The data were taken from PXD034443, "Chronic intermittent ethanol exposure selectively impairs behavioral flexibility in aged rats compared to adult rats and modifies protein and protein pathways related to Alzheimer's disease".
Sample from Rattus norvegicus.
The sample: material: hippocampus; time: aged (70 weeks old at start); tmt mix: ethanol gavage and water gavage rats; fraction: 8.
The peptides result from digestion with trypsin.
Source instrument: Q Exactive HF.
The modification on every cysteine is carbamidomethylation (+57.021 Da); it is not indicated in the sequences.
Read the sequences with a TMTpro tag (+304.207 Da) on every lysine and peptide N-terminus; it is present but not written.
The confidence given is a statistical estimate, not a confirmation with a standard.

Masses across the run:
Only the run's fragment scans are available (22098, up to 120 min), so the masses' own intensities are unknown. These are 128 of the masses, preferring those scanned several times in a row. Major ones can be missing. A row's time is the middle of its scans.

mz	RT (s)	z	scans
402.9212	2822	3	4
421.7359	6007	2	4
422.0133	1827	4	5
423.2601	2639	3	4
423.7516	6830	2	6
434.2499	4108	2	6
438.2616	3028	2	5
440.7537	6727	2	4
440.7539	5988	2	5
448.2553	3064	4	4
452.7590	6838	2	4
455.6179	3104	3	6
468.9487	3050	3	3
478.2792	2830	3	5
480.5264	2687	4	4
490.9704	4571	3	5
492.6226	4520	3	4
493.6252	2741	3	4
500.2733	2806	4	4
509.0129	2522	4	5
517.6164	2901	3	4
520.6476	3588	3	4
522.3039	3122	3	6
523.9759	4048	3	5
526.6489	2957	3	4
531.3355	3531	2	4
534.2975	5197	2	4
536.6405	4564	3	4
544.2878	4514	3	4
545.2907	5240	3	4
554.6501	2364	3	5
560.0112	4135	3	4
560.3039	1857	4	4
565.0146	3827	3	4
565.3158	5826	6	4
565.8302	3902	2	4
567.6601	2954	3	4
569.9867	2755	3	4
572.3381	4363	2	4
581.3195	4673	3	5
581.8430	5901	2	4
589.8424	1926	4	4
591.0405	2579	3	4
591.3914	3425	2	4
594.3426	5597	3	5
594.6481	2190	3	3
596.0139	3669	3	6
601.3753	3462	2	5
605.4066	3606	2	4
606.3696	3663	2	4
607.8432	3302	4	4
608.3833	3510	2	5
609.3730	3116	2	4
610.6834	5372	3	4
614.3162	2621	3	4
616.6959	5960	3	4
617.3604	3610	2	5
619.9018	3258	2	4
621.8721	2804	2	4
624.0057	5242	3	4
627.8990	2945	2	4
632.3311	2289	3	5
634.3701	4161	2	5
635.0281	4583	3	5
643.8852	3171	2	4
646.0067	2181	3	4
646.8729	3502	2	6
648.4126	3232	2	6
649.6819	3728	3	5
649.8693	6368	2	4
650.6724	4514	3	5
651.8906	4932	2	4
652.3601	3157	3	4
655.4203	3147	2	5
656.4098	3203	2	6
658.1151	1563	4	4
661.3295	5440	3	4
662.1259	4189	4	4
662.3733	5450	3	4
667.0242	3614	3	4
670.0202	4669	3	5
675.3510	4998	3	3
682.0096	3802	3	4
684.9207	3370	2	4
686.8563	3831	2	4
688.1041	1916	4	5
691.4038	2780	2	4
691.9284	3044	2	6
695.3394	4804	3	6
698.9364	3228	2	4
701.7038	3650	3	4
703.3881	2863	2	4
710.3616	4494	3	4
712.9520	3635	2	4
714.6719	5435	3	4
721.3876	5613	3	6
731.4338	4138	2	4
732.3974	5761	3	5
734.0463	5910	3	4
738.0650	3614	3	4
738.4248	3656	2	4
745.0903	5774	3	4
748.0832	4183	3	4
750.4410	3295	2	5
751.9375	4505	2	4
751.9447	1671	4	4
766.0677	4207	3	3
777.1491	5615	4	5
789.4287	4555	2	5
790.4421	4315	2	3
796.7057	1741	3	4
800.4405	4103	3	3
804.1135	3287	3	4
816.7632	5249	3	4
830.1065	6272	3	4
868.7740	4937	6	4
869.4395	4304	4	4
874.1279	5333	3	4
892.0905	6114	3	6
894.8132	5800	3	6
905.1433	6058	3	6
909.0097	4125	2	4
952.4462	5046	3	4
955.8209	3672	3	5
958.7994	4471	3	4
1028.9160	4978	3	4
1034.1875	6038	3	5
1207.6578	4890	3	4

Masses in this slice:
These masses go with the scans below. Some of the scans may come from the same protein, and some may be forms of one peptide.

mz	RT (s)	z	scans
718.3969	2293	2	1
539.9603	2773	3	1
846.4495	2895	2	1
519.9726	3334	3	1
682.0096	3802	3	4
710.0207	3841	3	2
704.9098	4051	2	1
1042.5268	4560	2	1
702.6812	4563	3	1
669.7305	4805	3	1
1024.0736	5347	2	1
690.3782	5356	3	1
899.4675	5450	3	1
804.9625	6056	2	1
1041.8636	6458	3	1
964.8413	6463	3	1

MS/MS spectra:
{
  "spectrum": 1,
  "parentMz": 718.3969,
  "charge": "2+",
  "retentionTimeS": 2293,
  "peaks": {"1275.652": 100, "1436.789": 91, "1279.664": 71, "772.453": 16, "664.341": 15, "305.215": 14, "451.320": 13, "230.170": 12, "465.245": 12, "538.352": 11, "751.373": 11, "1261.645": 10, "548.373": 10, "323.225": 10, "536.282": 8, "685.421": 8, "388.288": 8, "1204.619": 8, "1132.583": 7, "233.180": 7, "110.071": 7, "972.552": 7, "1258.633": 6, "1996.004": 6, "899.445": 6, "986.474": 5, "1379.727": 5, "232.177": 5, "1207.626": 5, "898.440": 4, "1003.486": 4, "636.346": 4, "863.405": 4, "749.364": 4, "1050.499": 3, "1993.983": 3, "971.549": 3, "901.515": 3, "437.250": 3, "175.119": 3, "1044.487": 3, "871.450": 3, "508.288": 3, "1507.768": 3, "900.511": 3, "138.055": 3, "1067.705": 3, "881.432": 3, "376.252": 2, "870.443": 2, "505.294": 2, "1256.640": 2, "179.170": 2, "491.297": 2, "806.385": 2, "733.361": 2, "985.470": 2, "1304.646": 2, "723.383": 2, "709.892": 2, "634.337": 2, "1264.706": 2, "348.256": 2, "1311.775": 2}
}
Likeliest peptide: CAQSFSK (near certain, 99%)
Peak annotations:
m/z 451.320: y1
m/z 538.352: y2
m/z 685.421: y3
m/z 772.453: y4
m/z 900.511: y5
m/z 971.549: y6
m/z 465.245: b1
m/z 536.282: b2
m/z 664.341: b3
m/z 751.373: b4
m/z 898.440: b5
m/z 985.470: b6
m/z 733.361: b4-H2O
m/z 437.250: a1
m/z 508.288: a2
m/z 636.346: a3
m/z 723.383: a4
m/z 870.443: a5
m/z 305.215: tag ion

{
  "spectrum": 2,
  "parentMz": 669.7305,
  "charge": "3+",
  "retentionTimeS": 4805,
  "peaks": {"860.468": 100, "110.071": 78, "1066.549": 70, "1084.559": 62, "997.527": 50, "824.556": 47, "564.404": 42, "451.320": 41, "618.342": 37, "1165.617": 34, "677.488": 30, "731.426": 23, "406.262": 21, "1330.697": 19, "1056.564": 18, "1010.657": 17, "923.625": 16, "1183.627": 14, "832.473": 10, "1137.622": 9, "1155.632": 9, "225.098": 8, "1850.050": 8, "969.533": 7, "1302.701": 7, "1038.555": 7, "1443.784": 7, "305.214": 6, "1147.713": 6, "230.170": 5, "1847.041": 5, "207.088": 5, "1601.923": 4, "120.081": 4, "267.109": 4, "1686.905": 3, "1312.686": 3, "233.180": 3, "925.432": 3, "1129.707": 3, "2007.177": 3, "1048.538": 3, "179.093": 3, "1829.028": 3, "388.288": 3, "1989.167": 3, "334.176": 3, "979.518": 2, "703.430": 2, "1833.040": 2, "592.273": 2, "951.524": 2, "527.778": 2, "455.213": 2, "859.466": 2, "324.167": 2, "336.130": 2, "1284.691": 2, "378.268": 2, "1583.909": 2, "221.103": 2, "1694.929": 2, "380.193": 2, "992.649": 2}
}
Likeliest peptide: TPDLEHSVFLLK (near certain, 99%)
Peak annotations:
m/z 451.320: y1
m/z 564.404: y2
m/z 677.488: y3
m/z 824.556: y4
m/z 923.625: y5
m/z 1010.657: y6
m/z 1147.713: y7
m/z 1601.923: y11
m/z 406.262: b1
m/z 618.342: b3
m/z 731.426: b4
m/z 860.468: b5
m/z 997.527: b6
m/z 1084.559: b7
m/z 1183.627: b8
m/z 1330.697: b9
m/z 1443.784: b10
m/z 992.649: y6-H2O
m/z 1129.707: y7-H2O
m/z 1583.909: y11-H2O
m/z 979.518: b6-H2O
m/z 1066.549: b7-H2O
m/z 1165.617: b8-H2O
m/z 1312.686: b9-H2O
m/z 378.268: a1
m/z 703.430: a4
m/z 832.473: a5
m/z 969.533: a6
m/z 1056.564: a7
m/z 1155.632: a8
m/z 1302.701: a9
m/z 2007.177: precursor
m/z 207.088: internal-HS-H2O
m/z 225.098: internal-HS
m/z 267.109: internal-EH
m/z 324.167: internal-HSV
m/z 334.176: internal-SVF
m/z 380.193: internal-LEH
m/z 455.213: internal-PDLE
m/z 592.273: internal-PDLEH
m/z 110.071: imm H
m/z 120.081: imm F
m/z 305.214: tag ion

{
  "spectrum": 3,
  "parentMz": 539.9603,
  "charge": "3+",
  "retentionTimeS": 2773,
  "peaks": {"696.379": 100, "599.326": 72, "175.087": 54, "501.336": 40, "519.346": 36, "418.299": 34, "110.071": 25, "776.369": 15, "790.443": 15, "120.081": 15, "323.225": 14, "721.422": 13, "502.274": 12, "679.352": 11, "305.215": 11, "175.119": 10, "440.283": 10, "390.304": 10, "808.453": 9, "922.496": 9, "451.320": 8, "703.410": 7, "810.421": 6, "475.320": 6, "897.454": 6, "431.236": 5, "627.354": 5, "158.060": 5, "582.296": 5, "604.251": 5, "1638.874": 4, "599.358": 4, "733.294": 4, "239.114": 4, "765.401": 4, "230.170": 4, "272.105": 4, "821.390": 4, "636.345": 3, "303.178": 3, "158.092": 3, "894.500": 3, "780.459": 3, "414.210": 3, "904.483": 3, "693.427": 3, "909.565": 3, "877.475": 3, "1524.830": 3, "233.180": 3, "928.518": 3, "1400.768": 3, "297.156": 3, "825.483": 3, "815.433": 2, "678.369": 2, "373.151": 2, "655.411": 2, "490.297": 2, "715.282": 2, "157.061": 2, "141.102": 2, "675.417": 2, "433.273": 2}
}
Likeliest peptide: ITW[Oxidation]SNPPAQGAR (very likely, 90%)
Peak annotations:
m/z 175.119: y1
m/z 303.178: y3
m/z 431.236: y4
m/z 502.274: y5
m/z 599.326: y6
m/z 696.379: y7
m/z 810.421: y8
m/z 897.454: y9
m/z 418.299: b1
m/z 519.346: b2
m/z 721.422: b3
m/z 808.453: b4
m/z 922.496: b5
m/z 158.092: y1-NH3
m/z 414.210: y4-NH3
m/z 582.296: y6-NH3
m/z 679.352: y7-NH3
m/z 501.336: b2-H2O
m/z 703.410: b3-H2O
m/z 790.443: b4-H2O
m/z 904.483: b5-H2O
m/z 390.304: a1
m/z 693.427: a3
m/z 780.459: a4
m/z 894.500: a5
m/z 297.156: internal-PAQ
m/z 305.215: tag ion

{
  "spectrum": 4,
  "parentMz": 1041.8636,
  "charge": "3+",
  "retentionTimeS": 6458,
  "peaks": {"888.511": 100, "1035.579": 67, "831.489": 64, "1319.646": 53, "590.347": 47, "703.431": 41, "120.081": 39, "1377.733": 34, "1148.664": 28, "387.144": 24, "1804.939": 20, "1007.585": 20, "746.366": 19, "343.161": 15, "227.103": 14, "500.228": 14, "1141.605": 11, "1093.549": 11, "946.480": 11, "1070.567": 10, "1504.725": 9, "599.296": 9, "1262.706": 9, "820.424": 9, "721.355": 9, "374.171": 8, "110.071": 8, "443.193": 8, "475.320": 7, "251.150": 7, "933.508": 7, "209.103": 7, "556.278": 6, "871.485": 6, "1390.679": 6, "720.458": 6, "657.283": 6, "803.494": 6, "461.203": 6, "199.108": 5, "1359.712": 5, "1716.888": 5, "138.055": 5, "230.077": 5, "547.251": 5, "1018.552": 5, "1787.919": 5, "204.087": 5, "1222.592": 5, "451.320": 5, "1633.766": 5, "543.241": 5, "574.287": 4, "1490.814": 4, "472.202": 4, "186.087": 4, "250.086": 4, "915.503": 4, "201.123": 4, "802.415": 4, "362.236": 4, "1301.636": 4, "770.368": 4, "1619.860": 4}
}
Likeliest peptide: GLDLQGFLNDLENAPEFSIFVLHAC (near certain, 99%)
Peak annotations:
m/z 250.086: y2
m/z 387.144: y3
m/z 500.228: y4
m/z 599.296: y5
m/z 746.366: y6
m/z 946.480: y8
m/z 1093.549: y9
m/z 1222.592: y10
m/z 1319.646: y11
m/z 1390.679: y12
m/z 1504.725: y13
m/z 1633.766: y14
m/z 362.236: b1
m/z 475.320: b2
m/z 590.347: b3
m/z 703.431: b4
m/z 831.489: b5
m/z 888.511: b6
m/z 1035.579: b7
m/z 1148.664: b8
m/z 1262.706: b9
m/z 1377.733: b10
m/z 1490.814: b11
m/z 1619.860: b12
m/z 1804.939: b14
m/z 1301.636: y11-H2O
m/z 871.485: b6-NH3
m/z 1018.552: b7-NH3
m/z 1359.712: b10-H2O
m/z 1716.888: b13-NH3
m/z 1787.919: b14-NH3
m/z 803.494: a5
m/z 1007.585: a7
m/z 186.087: internal-QG
m/z 199.108: internal-PE-CO
m/z 201.123: internal-SI
m/z 209.103: internal-HA
m/z 227.103: internal-PE
m/z 230.077: internal-ND
m/z 251.150: internal-LH
m/z 343.161: internal-LND
m/z 374.171: internal-PEF
m/z 461.203: internal-PEFS
m/z 472.202: internal-NDLE
m/z 574.287: internal-PEFSI
m/z 721.355: internal-PEFSIF
m/z 110.071: imm H
m/z 120.081: imm F

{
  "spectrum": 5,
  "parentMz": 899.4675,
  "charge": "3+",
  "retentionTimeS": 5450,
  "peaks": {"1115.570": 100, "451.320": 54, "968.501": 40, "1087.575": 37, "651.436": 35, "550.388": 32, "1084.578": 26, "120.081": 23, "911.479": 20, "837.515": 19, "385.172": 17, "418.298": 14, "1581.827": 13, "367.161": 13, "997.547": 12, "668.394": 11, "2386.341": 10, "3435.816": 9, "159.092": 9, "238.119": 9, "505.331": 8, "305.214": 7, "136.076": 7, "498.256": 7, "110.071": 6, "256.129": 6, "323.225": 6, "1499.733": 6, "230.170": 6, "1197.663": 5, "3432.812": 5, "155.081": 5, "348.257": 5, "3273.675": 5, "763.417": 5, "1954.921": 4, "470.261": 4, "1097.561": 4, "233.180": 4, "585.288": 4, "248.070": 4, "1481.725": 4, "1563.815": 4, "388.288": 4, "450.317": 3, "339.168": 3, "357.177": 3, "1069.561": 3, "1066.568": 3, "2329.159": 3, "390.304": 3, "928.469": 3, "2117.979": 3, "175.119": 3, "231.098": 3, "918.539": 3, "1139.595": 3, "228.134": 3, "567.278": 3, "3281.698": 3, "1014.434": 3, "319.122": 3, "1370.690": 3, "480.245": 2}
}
Likeliest peptide: LSYQDGFPGTEISCWTVK (near certain, 99%)
Peak annotations:
m/z 451.320: y1
m/z 550.388: y2
m/z 651.436: y3
m/z 837.515: y4
m/z 997.547: y5
m/z 1084.578: y6
m/z 1197.663: y7
m/z 1581.827: y11
m/z 418.298: b1
m/z 505.331: b2
m/z 668.394: b3
m/z 911.479: b5
m/z 968.501: b6
m/z 1115.570: b7
m/z 1370.690: b10
m/z 1499.733: b11
m/z 1066.568: y6-H2O
m/z 1563.815: y11-H2O
m/z 1097.561: b7-H2O
m/z 1481.725: b11-H2O
m/z 390.304: a1
m/z 1087.575: a7
m/z 155.081: internal-PG
m/z 231.098: internal-TE
m/z 238.119: internal-PGT-H2O
m/z 248.070: internal-SC
m/z 256.129: internal-PGT
m/z 385.172: internal-PGTE
m/z 498.256: internal-PGTEI
m/z 585.288: internal-PGTEIS
m/z 120.081: imm F
m/z 136.076: imm Y
m/z 159.092: imm W
m/z 305.214: tag ion

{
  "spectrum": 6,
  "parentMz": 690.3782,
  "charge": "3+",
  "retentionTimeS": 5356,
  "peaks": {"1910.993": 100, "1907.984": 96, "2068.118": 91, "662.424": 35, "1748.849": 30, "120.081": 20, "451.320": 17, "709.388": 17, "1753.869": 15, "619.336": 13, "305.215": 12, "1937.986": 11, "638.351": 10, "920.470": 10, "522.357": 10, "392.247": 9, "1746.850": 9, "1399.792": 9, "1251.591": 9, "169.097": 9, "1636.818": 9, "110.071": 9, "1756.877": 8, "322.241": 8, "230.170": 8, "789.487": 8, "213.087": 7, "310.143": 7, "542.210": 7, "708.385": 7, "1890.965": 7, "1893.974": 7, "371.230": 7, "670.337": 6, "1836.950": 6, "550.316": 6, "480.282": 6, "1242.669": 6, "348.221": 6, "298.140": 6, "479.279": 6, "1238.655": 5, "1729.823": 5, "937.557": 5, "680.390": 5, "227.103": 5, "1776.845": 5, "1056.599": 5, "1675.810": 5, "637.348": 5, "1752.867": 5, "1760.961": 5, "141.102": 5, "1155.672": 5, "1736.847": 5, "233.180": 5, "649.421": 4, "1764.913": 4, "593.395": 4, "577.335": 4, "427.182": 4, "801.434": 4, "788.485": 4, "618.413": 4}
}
Likeliest peptide: YSDMIVAAIQAEK with a sodium ion in place of a proton (+21.982 Da) (unlocalised) (long shot, 30%)
Peak annotations:
m/z 451.320: y1
m/z 801.434: y4
m/z 1056.599: y7
m/z 1155.672: y8
m/z 1399.792: y10
m/z 670.337: b3
m/z 305.215: tag ion

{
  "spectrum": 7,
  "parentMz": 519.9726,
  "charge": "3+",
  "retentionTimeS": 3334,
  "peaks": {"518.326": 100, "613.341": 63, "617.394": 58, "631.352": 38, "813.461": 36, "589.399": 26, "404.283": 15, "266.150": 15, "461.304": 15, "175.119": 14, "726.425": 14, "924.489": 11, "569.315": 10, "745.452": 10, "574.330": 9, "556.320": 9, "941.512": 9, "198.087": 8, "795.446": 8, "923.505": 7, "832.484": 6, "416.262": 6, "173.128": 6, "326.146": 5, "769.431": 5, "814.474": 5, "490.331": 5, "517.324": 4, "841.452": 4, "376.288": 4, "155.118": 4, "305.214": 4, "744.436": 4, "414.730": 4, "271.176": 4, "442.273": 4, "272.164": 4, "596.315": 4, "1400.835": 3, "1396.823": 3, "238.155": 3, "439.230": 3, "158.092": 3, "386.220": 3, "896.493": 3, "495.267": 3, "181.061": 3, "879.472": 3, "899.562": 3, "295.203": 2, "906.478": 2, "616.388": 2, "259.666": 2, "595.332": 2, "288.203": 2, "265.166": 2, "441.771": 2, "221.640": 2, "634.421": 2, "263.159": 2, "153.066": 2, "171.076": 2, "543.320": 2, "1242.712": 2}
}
Likeliest peptide: unassigned

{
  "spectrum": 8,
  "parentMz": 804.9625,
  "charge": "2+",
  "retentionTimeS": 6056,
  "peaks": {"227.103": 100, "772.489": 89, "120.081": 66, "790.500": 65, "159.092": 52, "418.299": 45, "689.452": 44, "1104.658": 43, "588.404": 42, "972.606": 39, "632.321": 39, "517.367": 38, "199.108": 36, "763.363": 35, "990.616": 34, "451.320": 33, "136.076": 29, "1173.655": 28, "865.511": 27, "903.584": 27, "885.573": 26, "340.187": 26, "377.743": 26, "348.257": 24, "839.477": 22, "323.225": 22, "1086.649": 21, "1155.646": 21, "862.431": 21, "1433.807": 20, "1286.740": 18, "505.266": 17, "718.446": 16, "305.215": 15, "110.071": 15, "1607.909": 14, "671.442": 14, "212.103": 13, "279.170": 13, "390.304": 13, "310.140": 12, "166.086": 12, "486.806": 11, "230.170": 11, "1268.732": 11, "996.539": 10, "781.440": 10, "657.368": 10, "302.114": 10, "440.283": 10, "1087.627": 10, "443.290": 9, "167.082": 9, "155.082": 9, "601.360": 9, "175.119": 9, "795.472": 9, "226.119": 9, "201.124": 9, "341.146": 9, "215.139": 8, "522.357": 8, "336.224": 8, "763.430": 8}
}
Likeliest peptide: IVATTLSNPELF (near certain, 99%)
Peak annotations:
m/z 166.086: y1
m/z 279.170: y2
m/z 505.266: y4
m/z 418.299: b1
m/z 517.367: b2
m/z 588.404: b3
m/z 689.452: b4
m/z 790.500: b5
m/z 903.584: b6
m/z 990.616: b7
m/z 1104.658: b8
m/z 671.442: b4-H2O
m/z 772.489: b5-H2O
m/z 885.573: b6-H2O
m/z 972.606: b7-H2O
m/z 1086.649: b8-H2O
m/z 1087.627: b8-NH3
m/z 390.304: a1
m/z 199.108: internal-PE-CO
m/z 201.124: internal-LS
m/z 212.103: internal-NP
m/z 215.139: internal-TL
m/z 227.103: internal-PE
m/z 340.187: internal-PEL
m/z 341.146: internal-NPE
m/z 120.081: imm F
m/z 305.215: tag ion

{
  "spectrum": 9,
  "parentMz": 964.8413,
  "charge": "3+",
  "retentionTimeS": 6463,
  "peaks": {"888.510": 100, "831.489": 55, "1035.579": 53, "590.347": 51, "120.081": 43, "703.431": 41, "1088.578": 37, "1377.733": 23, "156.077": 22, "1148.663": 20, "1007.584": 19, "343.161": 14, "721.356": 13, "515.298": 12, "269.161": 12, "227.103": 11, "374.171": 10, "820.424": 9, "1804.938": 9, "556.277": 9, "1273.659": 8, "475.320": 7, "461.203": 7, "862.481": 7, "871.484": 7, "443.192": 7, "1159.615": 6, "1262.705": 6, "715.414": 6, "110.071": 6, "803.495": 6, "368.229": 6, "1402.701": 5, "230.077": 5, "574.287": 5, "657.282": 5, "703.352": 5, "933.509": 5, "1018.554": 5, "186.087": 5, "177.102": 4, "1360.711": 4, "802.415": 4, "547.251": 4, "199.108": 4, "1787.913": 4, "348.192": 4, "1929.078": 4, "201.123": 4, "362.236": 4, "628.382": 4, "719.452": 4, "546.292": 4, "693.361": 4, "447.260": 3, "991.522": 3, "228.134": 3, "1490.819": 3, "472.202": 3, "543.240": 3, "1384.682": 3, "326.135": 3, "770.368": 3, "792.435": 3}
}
Against scan 4, this peptide measures about 231.07 Da lighter. The peaks in common include that scan's b5, b6, b7, b8, b9, b10, b11 and b14. Shifted by that mass: scan 4's y3 to 156.077 (y1 here), y4 to 269.161 (y2 here), y5 to 368.229 (y3 here), y6 to 515.298 (y4 here), y8 to 715.414 (y6 here).
Likeliest peptide: GLDLQGFLNDLENAPEFSIFVLH (near certain, 99%)
Peak annotations:
m/z 156.077: y1
m/z 269.161: y2
m/z 368.229: y3
m/z 515.298: y4
m/z 628.382: y5
m/z 715.414: y6
m/z 862.481: y7
m/z 991.522: y8
m/z 1088.578: y9
m/z 1159.615: y10
m/z 1273.659: y11
m/z 1402.701: y12
m/z 362.236: b1
m/z 475.320: b2
m/z 590.347: b3
m/z 703.431: b4
m/z 831.489: b5
m/z 888.510: b6
m/z 1035.579: b7
m/z 1148.663: b8
m/z 1262.705: b9
m/z 1377.733: b10
m/z 1490.819: b11
m/z 1804.938: b14
m/z 1384.682: y12-H2O
m/z 871.484: b6-NH3
m/z 1018.554: b7-NH3
m/z 1360.711: b10-NH3
m/z 1787.913: b14-NH3
m/z 803.495: a5
m/z 1007.584: a7
m/z 186.087: internal-QG
m/z 199.108: internal-PE-CO
m/z 201.123: internal-SI
m/z 227.103: internal-PE
m/z 228.134: internal-LN
m/z 230.077: internal-ND
m/z 343.161: internal-LND
m/z 348.192: internal-FSI
m/z 374.171: internal-PEF
m/z 447.260: internal-SIFV
m/z 461.203: internal-PEFS
m/z 472.202: internal-NDLE
m/z 574.287: internal-PEFSI
m/z 721.356: internal-PEFSIF
m/z 110.071: imm H
m/z 120.081: imm F

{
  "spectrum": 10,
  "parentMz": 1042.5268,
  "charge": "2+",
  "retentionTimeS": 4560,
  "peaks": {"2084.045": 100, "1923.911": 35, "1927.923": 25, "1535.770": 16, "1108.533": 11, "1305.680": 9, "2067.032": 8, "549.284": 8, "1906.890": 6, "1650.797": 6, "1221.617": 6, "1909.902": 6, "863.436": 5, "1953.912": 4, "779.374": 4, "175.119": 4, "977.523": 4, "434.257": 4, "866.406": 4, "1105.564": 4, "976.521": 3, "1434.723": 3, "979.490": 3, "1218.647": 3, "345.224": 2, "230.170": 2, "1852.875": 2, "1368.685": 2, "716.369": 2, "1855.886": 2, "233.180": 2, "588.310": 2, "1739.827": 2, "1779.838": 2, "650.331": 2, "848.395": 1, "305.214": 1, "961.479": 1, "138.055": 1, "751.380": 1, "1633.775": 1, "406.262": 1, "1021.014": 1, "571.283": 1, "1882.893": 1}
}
Likeliest peptide: EDTESLEIFQNEVAR (near certain, 99%)
Peak annotations:
m/z 175.119: y1
m/z 345.224: y3
m/z 588.310: y5
m/z 716.369: y6
m/z 863.436: y7
m/z 976.521: y8
m/z 1105.564: y9
m/z 1218.647: y10
m/z 1305.680: y11
m/z 1434.723: y12
m/z 1535.770: y13
m/z 1650.797: y14
m/z 434.257: b1
m/z 549.284: b2
m/z 650.331: b3
m/z 779.374: b4
m/z 866.406: b5
m/z 979.490: b6
m/z 1108.533: b7
m/z 1221.617: b8
m/z 1368.685: b9
m/z 1739.827: b12
m/z 571.283: y5-NH3
m/z 1633.775: y14-NH3
m/z 848.395: b5-H2O
m/z 961.479: b6-H2O
m/z 406.262: a1
m/z 751.380: a4
m/z 2084.045: precursor
m/z 305.214: tag ion
m/z 977.523: y8 M+1

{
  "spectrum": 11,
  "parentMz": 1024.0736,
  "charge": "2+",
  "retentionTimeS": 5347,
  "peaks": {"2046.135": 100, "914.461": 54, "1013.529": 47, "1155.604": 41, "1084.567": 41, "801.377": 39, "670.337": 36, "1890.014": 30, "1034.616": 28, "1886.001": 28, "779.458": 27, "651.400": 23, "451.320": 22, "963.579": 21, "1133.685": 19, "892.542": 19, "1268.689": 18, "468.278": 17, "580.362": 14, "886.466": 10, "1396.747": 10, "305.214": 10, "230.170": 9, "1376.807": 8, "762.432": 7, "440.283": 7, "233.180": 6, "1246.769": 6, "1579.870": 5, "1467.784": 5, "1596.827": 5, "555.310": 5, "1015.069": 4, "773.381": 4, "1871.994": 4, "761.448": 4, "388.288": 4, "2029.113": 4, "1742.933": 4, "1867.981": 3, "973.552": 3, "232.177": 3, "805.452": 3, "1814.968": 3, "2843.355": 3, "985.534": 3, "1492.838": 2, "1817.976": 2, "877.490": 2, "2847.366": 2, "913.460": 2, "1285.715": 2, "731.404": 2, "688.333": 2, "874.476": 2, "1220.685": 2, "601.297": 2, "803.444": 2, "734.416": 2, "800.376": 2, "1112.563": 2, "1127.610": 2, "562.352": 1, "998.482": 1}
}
Likeliest peptide: YSDMIVAAIQAEK (near certain, 99%)
Peak annotations:
m/z 451.320: y1
m/z 580.362: y2
m/z 651.400: y3
m/z 779.458: y4
m/z 892.542: y5
m/z 963.579: y6
m/z 1034.616: y7
m/z 1133.685: y8
m/z 1246.769: y9
m/z 1492.838: y11
m/z 1579.870: y12
m/z 468.278: b1
m/z 555.310: b2
m/z 670.337: b3
m/z 801.377: b4
m/z 914.461: b5
m/z 1013.529: b6
m/z 1084.567: b7
m/z 1155.604: b8
m/z 1268.689: b9
m/z 1396.747: b10
m/z 1467.784: b11
m/z 1596.827: b12
m/z 562.352: y2-H2O
m/z 761.448: y4-H2O
m/z 762.432: y4-NH3
m/z 440.283: a1
m/z 773.381: a4
m/z 886.466: a5
m/z 985.534: a6
m/z 1127.610: a8
m/z 1015.069: precursor-H2O++
m/z 305.214: tag ion

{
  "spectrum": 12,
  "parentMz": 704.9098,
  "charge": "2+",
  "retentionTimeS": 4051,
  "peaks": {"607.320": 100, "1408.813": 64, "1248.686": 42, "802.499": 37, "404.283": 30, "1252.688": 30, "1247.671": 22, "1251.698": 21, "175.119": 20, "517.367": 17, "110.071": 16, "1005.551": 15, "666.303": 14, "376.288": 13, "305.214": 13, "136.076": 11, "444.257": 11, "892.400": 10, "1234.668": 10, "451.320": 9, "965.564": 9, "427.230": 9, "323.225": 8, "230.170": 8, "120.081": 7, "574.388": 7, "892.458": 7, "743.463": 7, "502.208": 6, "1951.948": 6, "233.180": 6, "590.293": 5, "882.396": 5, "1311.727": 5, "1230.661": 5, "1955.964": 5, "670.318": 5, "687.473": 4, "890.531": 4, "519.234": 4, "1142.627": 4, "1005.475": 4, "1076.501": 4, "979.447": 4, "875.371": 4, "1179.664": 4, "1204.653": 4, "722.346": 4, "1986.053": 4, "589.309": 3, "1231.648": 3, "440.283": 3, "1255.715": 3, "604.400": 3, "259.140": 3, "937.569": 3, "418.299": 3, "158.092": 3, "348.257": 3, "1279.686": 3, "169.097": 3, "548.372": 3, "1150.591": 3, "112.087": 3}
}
Likeliest peptide: VLGIDYPATR (near certain, 99%)
Peak annotations:
m/z 175.119: y1
m/z 444.257: y4
m/z 607.320: y5
m/z 722.346: y6
m/z 892.458: y8
m/z 404.283: b1
m/z 517.367: b2
m/z 574.388: b3
m/z 687.473: b4
m/z 802.499: b5
m/z 965.564: b6
m/z 158.092: y1-NH3
m/z 259.140: y2-NH3
m/z 427.230: y4-NH3
m/z 589.309: y5-H2O
m/z 590.293: y5-NH3
m/z 376.288: a1
m/z 937.569: a6
m/z 1408.813: precursor
m/z 169.097: internal-PA
m/z 112.087: imm R-NH3
m/z 136.076: imm Y
m/z 305.214: tag ion
Likely co-fragmented peptide: VLPEFPSCR/2 at m/z 704.88, with y4 519.234, y5 666.303, b4 743.463, b5 890.531, y7 892.400, y8 1005.475

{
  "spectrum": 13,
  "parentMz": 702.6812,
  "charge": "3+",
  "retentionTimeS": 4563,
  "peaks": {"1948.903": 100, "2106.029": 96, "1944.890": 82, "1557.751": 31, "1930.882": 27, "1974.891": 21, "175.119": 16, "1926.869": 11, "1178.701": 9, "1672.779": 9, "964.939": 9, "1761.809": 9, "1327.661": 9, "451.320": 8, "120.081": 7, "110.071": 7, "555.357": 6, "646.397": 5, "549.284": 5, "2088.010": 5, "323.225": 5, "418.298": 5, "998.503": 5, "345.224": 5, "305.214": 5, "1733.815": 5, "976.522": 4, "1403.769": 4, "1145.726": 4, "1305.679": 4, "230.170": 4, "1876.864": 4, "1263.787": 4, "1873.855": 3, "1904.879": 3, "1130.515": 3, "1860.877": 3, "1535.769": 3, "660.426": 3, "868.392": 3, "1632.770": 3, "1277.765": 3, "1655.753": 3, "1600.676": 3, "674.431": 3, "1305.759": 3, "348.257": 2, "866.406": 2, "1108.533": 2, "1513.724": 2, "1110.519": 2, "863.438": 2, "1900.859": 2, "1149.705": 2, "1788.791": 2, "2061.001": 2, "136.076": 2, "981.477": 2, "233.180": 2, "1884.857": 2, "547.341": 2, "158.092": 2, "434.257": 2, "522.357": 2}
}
Against scan 10, the neutral mass is about 21.98 Da heavier. Recurring here: that scan's b1, b2, y1, y3, y7, y8 and y11. Shifted by that mass: that scan's b7 to 1130.515, b12 to 1761.809, y13 to 1557.751, y14 to 1672.779.
Likeliest peptide: EDTESLEIFQNEVAR + a sodium ion in place of a proton (+21.982 Da) (site open) (very likely, 90%)
Peak annotations:
m/z 175.119: y1
m/z 345.224: y3
m/z 863.438: y7
m/z 976.522: y8
m/z 1305.679: y11
m/z 1557.751: y13
m/z 1672.779: y14
m/z 434.257: b1
m/z 549.284: b2
m/z 1130.515: b7
m/z 1632.770: b11
m/z 1761.809: b12
m/z 1860.877: b13
m/z 158.092: y1-NH3
m/z 1655.753: y14-NH3
m/z 1733.815: a12
m/z 2106.029: precursor
m/z 120.081: imm F
m/z 305.214: tag ion

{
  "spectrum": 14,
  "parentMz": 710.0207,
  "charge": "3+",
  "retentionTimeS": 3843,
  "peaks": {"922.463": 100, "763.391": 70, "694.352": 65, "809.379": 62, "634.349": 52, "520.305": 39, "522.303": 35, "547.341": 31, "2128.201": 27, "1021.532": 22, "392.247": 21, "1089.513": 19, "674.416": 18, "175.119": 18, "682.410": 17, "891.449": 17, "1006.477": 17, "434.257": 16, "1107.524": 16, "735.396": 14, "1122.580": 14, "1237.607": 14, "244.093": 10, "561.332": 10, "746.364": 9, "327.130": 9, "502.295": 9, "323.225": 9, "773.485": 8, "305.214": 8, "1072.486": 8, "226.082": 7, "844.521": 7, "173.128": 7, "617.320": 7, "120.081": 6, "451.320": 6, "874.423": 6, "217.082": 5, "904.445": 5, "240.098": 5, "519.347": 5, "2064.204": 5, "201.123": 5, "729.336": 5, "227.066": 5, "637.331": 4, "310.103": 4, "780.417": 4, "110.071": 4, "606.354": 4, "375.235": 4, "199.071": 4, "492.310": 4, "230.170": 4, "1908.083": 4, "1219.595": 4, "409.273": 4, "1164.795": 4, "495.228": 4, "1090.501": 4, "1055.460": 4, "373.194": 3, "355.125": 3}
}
Likeliest peptide: SQNEQDTVLDGDFTVR (near certain, 99%)
Peak annotations:
m/z 175.119: y1
m/z 375.235: y3
m/z 522.303: y4
m/z 637.331: y5
m/z 694.352: y6
m/z 809.379: y7
m/z 922.463: y8
m/z 1021.532: y9
m/z 1122.580: y10
m/z 1237.607: y11
m/z 392.247: b1
m/z 520.305: b2
m/z 634.349: b3
m/z 763.391: b4
m/z 891.449: b5
m/z 1006.477: b6
m/z 1107.524: b7
m/z 904.445: y8-H2O
m/z 1219.595: y11-H2O
m/z 502.295: b2-H2O
m/z 617.320: b3-NH3
m/z 746.364: b4-NH3
m/z 874.423: b5-NH3
m/z 1089.513: b7-H2O
m/z 1090.501: b7-NH3
m/z 492.310: a2
m/z 606.354: a3
m/z 735.396: a4
m/z 173.128: internal-TV-CO
m/z 199.071: internal-DT-H2O
m/z 201.123: internal-TV
m/z 217.082: internal-DT
m/z 226.082: internal-NE-H2O
m/z 244.093: internal-NE
m/z 120.081: imm F
m/z 305.214: tag ion

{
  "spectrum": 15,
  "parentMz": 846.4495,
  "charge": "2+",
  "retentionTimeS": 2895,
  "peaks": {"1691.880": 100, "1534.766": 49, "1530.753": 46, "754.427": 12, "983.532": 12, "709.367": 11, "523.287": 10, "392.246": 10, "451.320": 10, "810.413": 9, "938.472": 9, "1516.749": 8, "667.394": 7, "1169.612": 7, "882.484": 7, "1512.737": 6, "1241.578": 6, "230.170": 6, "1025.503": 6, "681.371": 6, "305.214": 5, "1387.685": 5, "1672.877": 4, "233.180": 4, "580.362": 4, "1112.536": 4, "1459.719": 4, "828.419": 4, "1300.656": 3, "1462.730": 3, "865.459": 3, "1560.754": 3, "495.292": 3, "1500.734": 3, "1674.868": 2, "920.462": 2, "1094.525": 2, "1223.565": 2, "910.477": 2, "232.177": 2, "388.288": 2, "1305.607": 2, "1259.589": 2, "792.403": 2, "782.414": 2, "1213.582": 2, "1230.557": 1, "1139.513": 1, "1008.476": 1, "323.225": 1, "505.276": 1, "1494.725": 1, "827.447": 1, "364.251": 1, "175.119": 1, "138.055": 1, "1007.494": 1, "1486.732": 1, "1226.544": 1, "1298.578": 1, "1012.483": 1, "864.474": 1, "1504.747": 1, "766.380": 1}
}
Likeliest peptide: SMWTQSSEK (near certain, 99%)
Peak annotations:
m/z 451.320: y1
m/z 580.362: y2
m/z 667.394: y3
m/z 754.427: y4
m/z 882.484: y5
m/z 983.532: y6
m/z 1169.612: y7
m/z 1300.656: y8
m/z 392.246: b1
m/z 523.287: b2
m/z 709.367: b3
m/z 810.413: b4
m/z 938.472: b5
m/z 1025.503: b6
m/z 1112.536: b7
m/z 1241.578: b8
m/z 864.474: y5-H2O
m/z 865.459: y5-NH3
m/z 505.276: b2-H2O
m/z 792.403: b4-H2O
m/z 920.462: b5-H2O
m/z 1007.494: b6-H2O
m/z 1008.476: b6-NH3
m/z 1094.525: b7-H2O
m/z 1223.565: b8-H2O
m/z 364.251: a1
m/z 495.292: a2
m/z 681.371: a3
m/z 782.414: a4
m/z 910.477: a5
m/z 1213.582: a8
m/z 1691.880: precursor
m/z 305.214: tag ion

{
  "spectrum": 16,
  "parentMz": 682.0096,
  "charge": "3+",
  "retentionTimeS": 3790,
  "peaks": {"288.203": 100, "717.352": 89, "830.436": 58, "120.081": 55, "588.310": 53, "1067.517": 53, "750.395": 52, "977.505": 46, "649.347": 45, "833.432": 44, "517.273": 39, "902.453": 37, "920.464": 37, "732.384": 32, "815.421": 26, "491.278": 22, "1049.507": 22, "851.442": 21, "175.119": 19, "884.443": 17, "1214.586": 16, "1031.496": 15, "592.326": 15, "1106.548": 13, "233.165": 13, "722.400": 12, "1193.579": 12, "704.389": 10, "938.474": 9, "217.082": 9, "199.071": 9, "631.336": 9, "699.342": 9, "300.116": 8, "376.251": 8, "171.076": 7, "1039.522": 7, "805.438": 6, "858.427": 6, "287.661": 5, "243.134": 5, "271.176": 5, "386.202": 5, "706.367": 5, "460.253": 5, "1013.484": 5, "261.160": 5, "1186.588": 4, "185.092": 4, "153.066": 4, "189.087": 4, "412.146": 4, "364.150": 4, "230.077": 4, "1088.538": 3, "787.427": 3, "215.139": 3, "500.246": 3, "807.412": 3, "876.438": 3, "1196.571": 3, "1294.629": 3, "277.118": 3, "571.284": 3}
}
Likeliest peptide: ADTGTTSEFIEAGGDIR (near certain, 99%)
Peak annotations:
m/z 175.119: y1
m/z 288.203: y2
m/z 460.253: y4
m/z 517.273: y5
m/z 588.310: y6
m/z 717.352: y7
m/z 830.436: y8
m/z 977.505: y9
m/z 1106.548: y10
m/z 1193.579: y11
m/z 1294.629: y12
m/z 376.251: b1
m/z 491.278: b2
m/z 592.326: b3
m/z 649.347: b4
m/z 750.395: b5
m/z 851.442: b6
m/z 938.474: b7
m/z 1067.517: b8
m/z 1214.586: b9
m/z 271.176: y2-NH3
m/z 386.202: y3-NH3
m/z 500.246: y5-NH3
m/z 571.284: y6-NH3
m/z 699.342: y7-H2O
m/z 1088.538: y10-H2O
m/z 631.336: b4-H2O
m/z 732.384: b5-H2O
m/z 833.432: b6-H2O
m/z 920.464: b7-H2O
m/z 1049.507: b8-H2O
m/z 1196.571: b9-H2O
m/z 722.400: a5
m/z 1039.522: a8
m/z 1186.588: a9
m/z 171.076: internal-TS-H2O
m/z 189.087: internal-TS
m/z 199.071: internal-DT-H2O
m/z 215.139: internal-IE-CO
m/z 217.082: internal-DT
m/z 230.077: internal-GGD
m/z 233.165: internal-FI-CO
m/z 243.134: internal-IE
m/z 261.160: internal-FI
m/z 277.118: internal-EF
m/z 364.150: internal-SEF
m/z 120.081: imm F

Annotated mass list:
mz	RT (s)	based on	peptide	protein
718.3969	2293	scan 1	CAQSFSK	Got1
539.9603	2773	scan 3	ITW[Oxidation]SNPPAQGAR	Got1
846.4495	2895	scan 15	SMWTQSSEK	Apool
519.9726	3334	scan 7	unlabelled	-
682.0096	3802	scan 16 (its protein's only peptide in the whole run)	ADTGTTSEFIEAGGDIR	Fga (rests on one peptide)
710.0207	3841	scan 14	SQNEQDTVLDGDFTVR	Itih4
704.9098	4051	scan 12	VLGIDYPATR	Itih4
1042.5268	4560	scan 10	EDTESLEIFQNEVAR	Erp44
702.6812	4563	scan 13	EDTESLEIFQNEVAR and a sodium ion in place of a proton (+21.982 Da), position not fixed by the fragments	Erp44
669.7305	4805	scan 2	TPDLEHSVFLLK	Apool
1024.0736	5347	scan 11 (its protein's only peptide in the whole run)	YSDMIVAAIQAEK	H1-0 (rests on one peptide)
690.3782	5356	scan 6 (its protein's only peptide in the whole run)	YSDMIVAAIQAEK + a sodium ion in place of a proton (+21.982 Da) (site open) (only a guess)	H1-0, if the peptide is right (rests on one peptide)
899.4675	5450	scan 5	LSYQDGFPGTEISCWTVK	Itih4
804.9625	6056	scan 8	IVATTLSNPELF	Got1
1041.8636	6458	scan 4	GLDLQGFLNDLENAPEFSIFVLHAC	Got1
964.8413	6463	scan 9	GLDLQGFLNDLENAPEFSIFVLH	Got1

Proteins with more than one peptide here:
- Scans 1, 3, 4, 8 and 9: 5 peptides of Aspartate aminotransferase, cytoplasmic (Got1, P13221). These scans cover residues 168-192, 253-259 and 294-317 of its 413 residues.
- Scans 2 and 15: 2 peptides of MICOS complex subunit (Apool, A6IV95). These scans cover residues 181-189 and 211-222 of its 265 residues.
- Scans 5, 12 and 14: 3 peptides of Inter alpha-trypsin inhibitor, heavy chain 4 (Itih4, F7EYF5). These scans cover residues 225-240, 902-911 and 915-932 of its 933 residues.